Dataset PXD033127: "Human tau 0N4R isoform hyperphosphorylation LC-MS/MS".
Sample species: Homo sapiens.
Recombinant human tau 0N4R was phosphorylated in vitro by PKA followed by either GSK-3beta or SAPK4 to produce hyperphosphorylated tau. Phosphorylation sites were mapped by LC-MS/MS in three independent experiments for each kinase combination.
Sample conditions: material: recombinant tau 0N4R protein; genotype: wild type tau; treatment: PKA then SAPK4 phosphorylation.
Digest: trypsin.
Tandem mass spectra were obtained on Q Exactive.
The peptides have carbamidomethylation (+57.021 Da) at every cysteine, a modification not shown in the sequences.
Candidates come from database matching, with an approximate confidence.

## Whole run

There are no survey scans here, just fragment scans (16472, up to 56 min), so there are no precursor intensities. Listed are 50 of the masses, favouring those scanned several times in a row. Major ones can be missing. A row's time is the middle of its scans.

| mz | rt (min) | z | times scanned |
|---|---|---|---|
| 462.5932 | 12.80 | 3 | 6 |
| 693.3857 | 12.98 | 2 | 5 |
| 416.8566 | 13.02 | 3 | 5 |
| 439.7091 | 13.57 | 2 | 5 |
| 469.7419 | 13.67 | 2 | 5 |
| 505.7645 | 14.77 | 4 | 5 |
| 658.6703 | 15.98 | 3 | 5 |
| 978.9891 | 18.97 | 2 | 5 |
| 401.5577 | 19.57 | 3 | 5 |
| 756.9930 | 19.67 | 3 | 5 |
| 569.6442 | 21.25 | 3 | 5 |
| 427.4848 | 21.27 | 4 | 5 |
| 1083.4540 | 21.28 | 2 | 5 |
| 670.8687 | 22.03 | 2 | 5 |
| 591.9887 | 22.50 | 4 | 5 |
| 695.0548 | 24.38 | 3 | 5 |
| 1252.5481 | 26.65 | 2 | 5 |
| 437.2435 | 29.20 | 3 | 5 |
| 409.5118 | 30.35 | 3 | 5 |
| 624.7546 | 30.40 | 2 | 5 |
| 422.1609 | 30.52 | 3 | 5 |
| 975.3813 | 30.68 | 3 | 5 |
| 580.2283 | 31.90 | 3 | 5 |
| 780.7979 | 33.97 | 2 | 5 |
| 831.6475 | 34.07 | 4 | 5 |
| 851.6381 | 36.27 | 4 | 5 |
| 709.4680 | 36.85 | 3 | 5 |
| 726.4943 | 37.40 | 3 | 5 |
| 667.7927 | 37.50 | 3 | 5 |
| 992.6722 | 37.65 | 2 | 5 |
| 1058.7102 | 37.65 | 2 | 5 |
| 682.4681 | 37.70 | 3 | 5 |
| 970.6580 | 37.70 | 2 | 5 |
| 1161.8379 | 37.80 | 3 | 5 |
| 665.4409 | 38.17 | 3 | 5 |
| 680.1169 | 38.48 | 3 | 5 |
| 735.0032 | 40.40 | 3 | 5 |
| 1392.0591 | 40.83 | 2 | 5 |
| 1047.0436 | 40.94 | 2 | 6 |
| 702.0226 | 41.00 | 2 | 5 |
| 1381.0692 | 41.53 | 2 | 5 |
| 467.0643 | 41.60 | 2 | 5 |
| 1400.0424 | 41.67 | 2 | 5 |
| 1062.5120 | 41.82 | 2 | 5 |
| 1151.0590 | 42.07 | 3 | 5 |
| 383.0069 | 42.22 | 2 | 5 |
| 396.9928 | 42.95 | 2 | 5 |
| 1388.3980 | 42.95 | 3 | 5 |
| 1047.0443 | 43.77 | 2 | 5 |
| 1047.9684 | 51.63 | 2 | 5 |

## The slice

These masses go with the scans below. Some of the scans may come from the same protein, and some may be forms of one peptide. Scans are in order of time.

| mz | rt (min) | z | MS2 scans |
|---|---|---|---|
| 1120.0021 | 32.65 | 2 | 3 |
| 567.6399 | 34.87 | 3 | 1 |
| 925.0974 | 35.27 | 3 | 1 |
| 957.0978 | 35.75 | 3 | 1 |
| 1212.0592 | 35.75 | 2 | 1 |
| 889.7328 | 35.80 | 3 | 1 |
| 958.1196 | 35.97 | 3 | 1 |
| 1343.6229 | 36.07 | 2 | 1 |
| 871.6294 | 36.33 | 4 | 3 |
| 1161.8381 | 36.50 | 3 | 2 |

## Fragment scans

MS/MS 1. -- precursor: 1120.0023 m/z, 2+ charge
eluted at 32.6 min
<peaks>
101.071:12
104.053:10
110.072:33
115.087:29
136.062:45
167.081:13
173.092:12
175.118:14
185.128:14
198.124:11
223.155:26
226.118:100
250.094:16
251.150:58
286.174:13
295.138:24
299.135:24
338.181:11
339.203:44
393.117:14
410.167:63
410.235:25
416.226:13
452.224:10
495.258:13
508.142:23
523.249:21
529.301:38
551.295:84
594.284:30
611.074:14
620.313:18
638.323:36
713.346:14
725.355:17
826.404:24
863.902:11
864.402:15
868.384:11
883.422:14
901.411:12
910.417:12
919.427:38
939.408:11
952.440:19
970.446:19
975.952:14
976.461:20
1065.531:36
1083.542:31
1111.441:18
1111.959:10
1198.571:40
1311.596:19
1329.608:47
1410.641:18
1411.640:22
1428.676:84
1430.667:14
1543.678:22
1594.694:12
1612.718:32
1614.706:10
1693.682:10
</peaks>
Shortlist:
1. HLSNVSSTGSIDMVDS[Phospho]PQLAT [0.99]
Interpreted peaks: Imm-Q (101.071), Imm-M (104.053), Imm-H (110.072), y2-18 (173.092), LA internal (185.128), PQ-28 internal (198.124), a2 (223.155), PQ internal (226.118), b2 (251.150), y3-18 (286.174), b3 (338.181), PQL internal (339.203), S[Phospho]PQ internal (393.117), b4 (452.224), DS[Phospho]PQ internal (508.142), y5 (529.301), b5 (551.295), b6-18 (620.313), b6 (638.323), y7-98 (713.346), b7 (725.355), b8 (826.404), b9 (883.422), b18-98^2 (919.427), b10-18 (952.440), b11-18 (1065.531), b11 (1083.542), b12 (1198.571), b13-18 (1311.596), b13 (1329.608), b14-17 (1411.640), b14 (1428.676), b16-98 (1612.718), b16-17 (1693.682)

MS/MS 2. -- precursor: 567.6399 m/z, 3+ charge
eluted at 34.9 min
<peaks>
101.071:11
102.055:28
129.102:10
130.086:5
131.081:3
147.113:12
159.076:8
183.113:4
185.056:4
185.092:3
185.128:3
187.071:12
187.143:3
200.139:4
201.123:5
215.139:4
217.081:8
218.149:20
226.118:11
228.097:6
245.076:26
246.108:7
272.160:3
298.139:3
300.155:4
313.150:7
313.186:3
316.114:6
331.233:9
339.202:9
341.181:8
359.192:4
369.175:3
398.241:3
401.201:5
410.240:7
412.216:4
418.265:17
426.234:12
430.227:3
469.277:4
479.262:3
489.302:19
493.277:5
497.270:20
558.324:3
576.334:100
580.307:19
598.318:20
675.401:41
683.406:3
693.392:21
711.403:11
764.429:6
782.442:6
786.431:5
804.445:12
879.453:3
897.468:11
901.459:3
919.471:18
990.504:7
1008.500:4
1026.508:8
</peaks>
Shortlist:
1. SPQLATLADEVSASLAK [0.99]
Interpreted peaks: Imm-Q (101.071), Imm-E (102.055), y1-18 (129.102), y1-17 (130.086), SA-28 internal (131.081), y1 (147.113), SA internal (159.076), b2 (185.092), LA internal (185.128), AD internal (187.071), TL-28 internal (187.143), y2-18 (200.139), y2-17 (201.123), TL internal (215.139), DE-28 internal (217.081), y2 (218.149), PQ internal (226.118), SAS-18 internal (228.097), DE internal (245.076), SAS internal (246.108), ASL internal (272.160), LAD internal (300.155), b3 (313.150), QLA internal (313.186), ADE internal (316.114), y3 (331.233), PQL internal (339.202), SASL internal (359.192), a4 (398.241), TLAD internal (401.201), PQLA internal (410.240), y4 (418.265), b4 (426.234), a5 (469.277), b5-18 (479.262), y5 (489.302), b5 (497.270), y6-18 (558.324), y6 (576.334), b6-18 (580.307), b6 (598.318), y7 (675.401), a7 (683.406), b7-18 (693.392), b7 (711.403), b8-18 (764.429), b8 (782.442), y8-18 (786.431), y8 (804.445), b9-18 (879.453), b9 (897.468), y9-18 (901.459), y9 (919.471), y10 (990.504), b10-18 (1008.500), b10 (1026.508)

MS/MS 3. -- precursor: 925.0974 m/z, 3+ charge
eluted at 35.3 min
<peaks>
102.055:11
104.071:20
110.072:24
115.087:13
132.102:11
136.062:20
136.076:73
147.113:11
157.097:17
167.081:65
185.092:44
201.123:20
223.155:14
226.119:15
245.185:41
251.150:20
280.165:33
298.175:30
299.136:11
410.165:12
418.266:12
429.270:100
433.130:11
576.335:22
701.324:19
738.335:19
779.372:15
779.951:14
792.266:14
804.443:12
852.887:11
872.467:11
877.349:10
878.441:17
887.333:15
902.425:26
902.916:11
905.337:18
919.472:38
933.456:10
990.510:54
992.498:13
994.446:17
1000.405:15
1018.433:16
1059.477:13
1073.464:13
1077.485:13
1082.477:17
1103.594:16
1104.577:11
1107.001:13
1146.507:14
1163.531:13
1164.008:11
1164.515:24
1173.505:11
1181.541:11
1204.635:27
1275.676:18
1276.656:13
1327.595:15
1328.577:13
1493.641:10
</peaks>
Shortlist:
1. S[Phospho]STGSIDMVDSPQLATLADEVSASLAK [0.35]
2. SSTGSIDMVDS[Phospho]PQLATLADEVSASLAK [0.20]
3. SSTGS[Phospho]IDMVDSPQLATLADEVSASLAK [0.15]
4. SST[Phospho]GSIDMVDSPQLATLADEVSASLAK [0.10]
Interpreted peaks for the leading candidate: Imm-E (102.055), y1 (147.113), y2-17 (201.123), y4 (418.266), y6 (576.335), y8 (804.443), y9 (919.472), y10 (990.510), y11 (1103.594), y12 (1204.635), y13 (1275.676)

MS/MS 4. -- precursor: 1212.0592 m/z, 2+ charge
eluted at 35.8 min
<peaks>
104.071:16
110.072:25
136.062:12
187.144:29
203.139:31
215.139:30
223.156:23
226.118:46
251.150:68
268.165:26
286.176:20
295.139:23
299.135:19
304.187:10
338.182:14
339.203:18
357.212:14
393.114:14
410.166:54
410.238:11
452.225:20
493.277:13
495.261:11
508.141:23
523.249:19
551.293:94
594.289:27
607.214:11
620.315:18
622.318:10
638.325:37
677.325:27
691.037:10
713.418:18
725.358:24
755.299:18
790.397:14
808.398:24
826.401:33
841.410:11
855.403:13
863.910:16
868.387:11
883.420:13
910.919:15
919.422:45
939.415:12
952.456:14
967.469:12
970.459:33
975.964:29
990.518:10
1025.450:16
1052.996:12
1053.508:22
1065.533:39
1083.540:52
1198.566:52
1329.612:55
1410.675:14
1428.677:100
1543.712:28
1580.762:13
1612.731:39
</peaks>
Relative to scan 1, the neutral mass is about 184.11 Da heavier. Recurring here: scan 1's b6, b7, b8, b9, b11, b12, b13 and b14. Shifted by that mass: scan 1's y5 to 713.418 (y7 here).
Shortlist:
1. HLSNVSSTGSIDMVDS[Phospho]PQLATLA [0.99]
Interpreted peaks: Imm-H (110.072), TL-28 internal (187.144), y2 (203.139), TL internal (215.139), a2 (223.156), PQ internal (226.118), b2 (251.150), y3-18 (286.176), y3 (304.187), b3 (338.182), PQL internal (339.203), y4-18 (357.212), S[Phospho]PQ internal (393.114), PQLA internal (410.238), b4 (452.225), DS[Phospho]PQ internal (508.141), b5 (551.293), b6-18 (620.315), b6 (638.325), y7 (713.418), b7 (725.358), b8-18 (808.398), b8 (826.401), b9 (883.420), b18-98^2 (919.422), b10-18 (952.456), b10 (970.459), b19-98^2 (975.964), b11-18 (1065.533), b11 (1083.540), b12 (1198.566), b13 (1329.612), b14-18 (1410.675), b14 (1428.677), b15 (1543.712), b16-98 (1612.731)

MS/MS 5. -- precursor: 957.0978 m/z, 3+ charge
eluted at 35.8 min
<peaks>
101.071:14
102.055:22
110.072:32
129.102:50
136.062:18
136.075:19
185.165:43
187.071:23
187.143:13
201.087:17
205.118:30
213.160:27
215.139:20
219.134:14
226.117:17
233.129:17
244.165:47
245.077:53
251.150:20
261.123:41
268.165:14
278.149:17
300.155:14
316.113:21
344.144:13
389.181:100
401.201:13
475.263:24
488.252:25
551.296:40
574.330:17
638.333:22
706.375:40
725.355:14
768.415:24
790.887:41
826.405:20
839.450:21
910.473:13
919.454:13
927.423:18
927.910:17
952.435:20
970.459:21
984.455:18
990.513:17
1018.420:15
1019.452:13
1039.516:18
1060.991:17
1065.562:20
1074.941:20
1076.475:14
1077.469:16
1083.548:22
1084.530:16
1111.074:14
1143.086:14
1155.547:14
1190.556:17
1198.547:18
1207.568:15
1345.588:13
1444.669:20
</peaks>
Against scan 4, the neutral mass is about 446.17 Da heavier. The peaks in common include scan 4's b2, b5, b6, b7, b8, b10 and b11.
Shortlist:
1. HLSNVSSTGSIDM[Oxidation]VDS[Phospho]PQLATLADEVS [0.85]
2. HLSNVSSTGSIDM[Oxidation]VDSPQLAT[Phospho]LADEVS [0.05]
Interpreted peaks for the leading candidate: Imm-Q (101.071), Imm-E (102.055), Imm-H (110.072), y2 (205.118), b2 (251.150), LAD internal (300.155), ADE internal (316.113), DEV internal (344.144), TLAD internal (401.201), b5 (551.296), b6 (638.333), b7 (725.355), b8 (826.405), b18-98^2 (927.423), b10-18 (952.435), b10 (970.459), b11 (1083.548), b13 (1345.588), b14 (1444.669)

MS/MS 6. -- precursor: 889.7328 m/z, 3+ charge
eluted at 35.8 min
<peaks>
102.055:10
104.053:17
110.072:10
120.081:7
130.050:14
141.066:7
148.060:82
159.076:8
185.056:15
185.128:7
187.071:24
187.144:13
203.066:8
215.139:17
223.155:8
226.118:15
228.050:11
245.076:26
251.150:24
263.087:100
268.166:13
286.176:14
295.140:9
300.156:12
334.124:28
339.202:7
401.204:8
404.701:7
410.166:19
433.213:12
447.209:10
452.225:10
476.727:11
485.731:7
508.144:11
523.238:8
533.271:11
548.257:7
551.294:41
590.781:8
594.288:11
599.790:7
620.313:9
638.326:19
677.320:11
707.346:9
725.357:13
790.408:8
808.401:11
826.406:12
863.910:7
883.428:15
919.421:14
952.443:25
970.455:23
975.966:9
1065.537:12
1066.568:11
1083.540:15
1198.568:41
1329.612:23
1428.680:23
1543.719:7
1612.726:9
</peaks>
Compared with scan 4, this peptide measures about 244.07 Da heavier. The peaks in common include that scan's b7, b8, b9, b10, b11, b12, b13 and b14. Moved by the same mass: that scan's y2 to 447.209 (y4 here), y3 to 548.257 (y5 here).
Shortlist:
1. HLSNVSSTGSIDMVDS[Phospho]PQLATLADE [0.99]
Interpreted peaks: Imm-E (102.055), Imm-M (104.053), Imm-H (110.072), y1-18 (130.050), TG-18 internal (141.066), y1 (148.060), TG internal (159.076), LA internal (185.128), AD internal (187.071), TL-28 internal (187.144), TL internal (215.139), a2 (223.155), PQ internal (226.118), y2-18 (245.076), b2 (251.150), y2 (263.087), LAT-18 internal (268.166), LAT internal (286.176), LAD internal (300.156), y3 (334.124), PQL internal (339.202), TLAD internal (401.204), b8-18^2 (404.701), b9-18^2 (433.213), y4 (447.209), b4 (452.225), b10-18^2 (476.727), b10^2 (485.731), DS[Phospho]PQ internal (508.144), b11-18^2 (533.271), y5 (548.257), b5 (551.294), b12-18^2 (590.781), b12^2 (599.790), b6-18 (620.313), b6 (638.326), b7-18 (707.346), b7 (725.357), b8-18 (808.401), b8 (826.406), b9 (883.428), b18-98^2 (919.421), b10-18 (952.443), b10 (970.455), b19-98^2 (975.966), b11-18 (1065.537), b11 (1083.540), b12 (1198.568), b13 (1329.612), b14 (1428.680), b16-98 (1612.726)

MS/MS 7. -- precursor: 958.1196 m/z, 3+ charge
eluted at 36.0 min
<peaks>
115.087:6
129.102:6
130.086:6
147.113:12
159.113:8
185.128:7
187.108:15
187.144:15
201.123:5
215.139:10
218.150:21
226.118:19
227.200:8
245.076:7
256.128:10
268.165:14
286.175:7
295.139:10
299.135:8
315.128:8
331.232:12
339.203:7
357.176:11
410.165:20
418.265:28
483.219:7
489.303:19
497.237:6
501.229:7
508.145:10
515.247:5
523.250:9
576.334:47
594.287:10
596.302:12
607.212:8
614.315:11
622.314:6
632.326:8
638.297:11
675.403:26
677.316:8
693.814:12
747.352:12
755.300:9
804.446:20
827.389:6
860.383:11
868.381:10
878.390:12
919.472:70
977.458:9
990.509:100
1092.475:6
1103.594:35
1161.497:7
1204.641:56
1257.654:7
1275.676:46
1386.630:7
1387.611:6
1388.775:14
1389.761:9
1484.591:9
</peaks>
Against scan 2, the neutral mass is about 1171.44 Da heavier. Shared peaks include scan 2's y3, y4, y5, y6, y7, y8, y9 and y10. Shifted by that mass: scan 2's b3 to 1484.591 (b14 here).
Shortlist:
1. VSSTGSIDMVDS[Phospho]PQLATLADEVSASLAK [0.99]
Interpreted peaks: y1-18 (129.102), y1-17 (130.086), y1 (147.113), a2 (159.113), LA internal (185.128), b2 (187.108), TL-28 internal (187.144), y2-17 (201.123), TL internal (215.139), y2 (218.150), PQ internal (226.118), DE internal (245.076), b3-18 (256.128), LAT-18 internal (268.165), LAT internal (286.175), y3 (331.232), PQL internal (339.203), b4-18 (357.176), y4 (418.265), y5 (489.303), b6-18 (501.229), DS[Phospho]PQ internal (508.145), y6 (576.334), b7-18 (614.315), b7 (632.326), y7 (675.403), b8 (747.352), y8 (804.446), b9-18 (860.383), b9 (878.390), y9 (919.472), b10 (977.458), y10 (990.509), y11 (1103.594), y12 (1204.641), y13 (1275.676), b14-98 (1386.630), b14 (1484.591)

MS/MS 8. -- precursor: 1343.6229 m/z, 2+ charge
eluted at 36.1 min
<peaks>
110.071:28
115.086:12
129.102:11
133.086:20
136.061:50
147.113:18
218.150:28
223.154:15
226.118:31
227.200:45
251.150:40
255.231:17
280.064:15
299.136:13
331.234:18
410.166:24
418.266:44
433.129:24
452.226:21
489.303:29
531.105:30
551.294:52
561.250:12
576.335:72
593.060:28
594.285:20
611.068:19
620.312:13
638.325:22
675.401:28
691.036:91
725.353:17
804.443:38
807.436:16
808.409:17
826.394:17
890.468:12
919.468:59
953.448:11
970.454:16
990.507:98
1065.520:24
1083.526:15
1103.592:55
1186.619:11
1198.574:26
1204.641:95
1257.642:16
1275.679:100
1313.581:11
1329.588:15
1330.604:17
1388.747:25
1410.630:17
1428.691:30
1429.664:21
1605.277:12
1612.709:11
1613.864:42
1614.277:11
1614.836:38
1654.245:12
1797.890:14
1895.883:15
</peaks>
Compared with scan 7, this peptide measures about 186.11 Da lighter. The peaks in common include that scan's y6, y7, y8, y9, y10, y11, y12 and y13. Shifted by that mass: scan 7's b8 to 561.250 (b6 here).
Shortlist:
1. STGSIDMVDS[Phospho]PQLATLADEVSASLAK [0.98]
Interpreted peaks: y1-18 (129.102), y1 (147.113), y2 (218.150), PQ internal (226.118), y3 (331.234), y4 (418.266), y5 (489.303), b6 (561.250), y6 (576.335), y7 (675.401), y8 (804.443), y16^2 (807.436), y9 (919.468), y10 (990.507), y11 (1103.592), y12-18 (1186.619), y12 (1204.641), y13 (1275.679), y14 (1388.747), y16 (1613.864), y18 (1895.883)

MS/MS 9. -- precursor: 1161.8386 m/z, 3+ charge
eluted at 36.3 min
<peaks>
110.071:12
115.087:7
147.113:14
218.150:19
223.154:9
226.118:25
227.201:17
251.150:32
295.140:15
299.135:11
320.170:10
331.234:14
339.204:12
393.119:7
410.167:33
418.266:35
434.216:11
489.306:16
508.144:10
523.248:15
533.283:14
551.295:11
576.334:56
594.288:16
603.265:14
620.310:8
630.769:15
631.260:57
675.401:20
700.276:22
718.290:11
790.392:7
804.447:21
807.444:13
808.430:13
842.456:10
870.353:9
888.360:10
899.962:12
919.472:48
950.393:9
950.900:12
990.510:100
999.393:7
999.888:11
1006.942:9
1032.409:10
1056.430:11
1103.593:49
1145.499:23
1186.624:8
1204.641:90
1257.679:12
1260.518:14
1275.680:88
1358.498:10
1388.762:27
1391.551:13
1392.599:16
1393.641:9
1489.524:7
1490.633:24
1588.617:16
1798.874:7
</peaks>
Shortlist:
1. HLS[Phospho]NVSST[Phospho]GSIDMVDS[Phospho]PQLATLADEVSASLAK [0.35]
2. HLS[Phospho]NVSSTGS[Phospho]IDMVDS[Phospho]PQLATLADEVSASLAK [0.30]
3. HLS[Phospho]NVSS[Phospho]TGSIDMVDS[Phospho]PQLATLADEVSASLAK [0.25]
Interpreted peaks for the leading candidate: Imm-H (110.071), y1 (147.113), y2 (218.150), a2 (223.154), PQ internal (226.118), b2 (251.150), b3-98 (320.170), y3 (331.234), PQL internal (339.204), S[Phospho]PQ internal (393.119), y4 (418.266), b4-98 (434.216), y5 (489.306), DS[Phospho]PQ internal (508.144), b5-98 (533.283), y6 (576.334), a5 (603.265), b6-98 (620.310), b12-98^2 (630.769), b5 (631.260), y7 (675.401), b6-18 (700.276), b6 (718.290), y8 (804.447), y16^2 (807.444), b8-98 (888.360), y9 (919.472), y10 (990.510), b18-98^2 (999.393), b18-98^2 M+1 (999.888), b10-98 (1032.409), y11 (1103.593), b11-98 (1145.499), y12-18 (1186.624), y12 (1204.641), b12-98 (1260.518), y13 (1275.680), b12 (1358.498), y14 (1388.762), b14-98 (1490.633), b14 (1588.617)

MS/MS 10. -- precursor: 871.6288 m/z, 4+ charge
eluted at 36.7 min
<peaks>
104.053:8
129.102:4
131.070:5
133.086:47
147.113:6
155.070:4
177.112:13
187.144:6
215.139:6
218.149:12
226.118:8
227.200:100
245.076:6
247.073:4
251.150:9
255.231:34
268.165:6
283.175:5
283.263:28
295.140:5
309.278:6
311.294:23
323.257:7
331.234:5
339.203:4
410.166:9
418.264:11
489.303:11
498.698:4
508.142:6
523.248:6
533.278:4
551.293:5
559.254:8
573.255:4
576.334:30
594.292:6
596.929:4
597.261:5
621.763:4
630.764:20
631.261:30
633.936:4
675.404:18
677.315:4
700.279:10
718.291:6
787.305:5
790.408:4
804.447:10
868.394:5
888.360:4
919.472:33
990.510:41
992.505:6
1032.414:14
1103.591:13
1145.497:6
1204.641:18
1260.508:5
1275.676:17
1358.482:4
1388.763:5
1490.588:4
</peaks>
Shortlist:
1. HLS[Phospho]NVSS[Phospho]TGSIDMVDS[Phospho]PQLATLADEVSASLAK [0.40]
2. HLS[Phospho]NVSST[Phospho]GSIDMVDS[Phospho]PQLATLADEVSASLAK [0.25]
3. HLS[Phospho]NVS[Phospho]STGSIDMVDS[Phospho]PQLATLADEVSASLAK [0.10]
4. HLS[Phospho]NVSSTGS[Phospho]IDMVDS[Phospho]PQLATLADEVSASLAK [0.10]
Interpreted peaks for the leading candidate: Imm-M (104.053), y1-18 (129.102), y1 (147.113), TL-28 internal (187.144), TL internal (215.139), y2 (218.149), PQ internal (226.118), DE internal (245.076), DM internal (247.073), b2 (251.150), y3 (331.234), PQL internal (339.203), y4 (418.264), y5 (489.303), DS[Phospho]PQ internal (508.142), b5-98 (533.278), b11-98^2 (573.255), y6 (576.334), b12-98^2 (630.764), b5 (631.261), y7 (675.404), b6-18 (700.279), b6 (718.291), y8 (804.447), b8-98 (888.360), y9 (919.472), y10 (990.510), b10-98 (1032.414), y11 (1103.591), b11-98 (1145.497), y12 (1204.641), y13 (1275.676), y14 (1388.763)

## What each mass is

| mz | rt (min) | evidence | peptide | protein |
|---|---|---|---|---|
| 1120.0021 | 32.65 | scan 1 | HLSNVSSTGSIDMVDS[Phospho]PQLAT | MAPT |
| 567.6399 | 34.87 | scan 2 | SPQLATLADEVSASLAK | MAPT |
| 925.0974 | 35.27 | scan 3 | S[Phospho]STGSIDMVDSPQLATLADEVSASLAK (only a guess) | MAPT, if the peptide is right |
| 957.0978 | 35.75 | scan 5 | HLSNVSSTGSIDM[Oxidation]VDS[Phospho]PQLATLADEVS (site uncertain) | MAPT |
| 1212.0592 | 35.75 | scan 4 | HLSNVSSTGSIDMVDS[Phospho]PQLATLA | MAPT |
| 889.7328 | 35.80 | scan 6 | HLSNVSSTGSIDMVDS[Phospho]PQLATLADE | MAPT |
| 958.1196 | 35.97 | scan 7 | VSSTGSIDMVDS[Phospho]PQLATLADEVSASLAK | MAPT |
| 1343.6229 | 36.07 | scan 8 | STGSIDMVDS[Phospho]PQLATLADEVSASLAK | MAPT |
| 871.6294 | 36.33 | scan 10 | HLS[Phospho]NVSS[Phospho]TGSIDMVDS[Phospho]PQLATLADEVSASLAK (site uncertain) | MAPT |
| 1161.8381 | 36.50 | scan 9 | HLS[Phospho]NVSST[Phospho]GSIDMVDS[Phospho]PQLATLADEVSASLAK (site uncertain) | MAPT |

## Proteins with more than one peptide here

- Scans 1, 2, 4, 5, 6, 7, 8, 9 and 10: 8 peptides of Microtubule-associated protein tau (MAPT, P10636). These scans cover residues 724-755 of its 758 residues. Scan 3 may belong here too.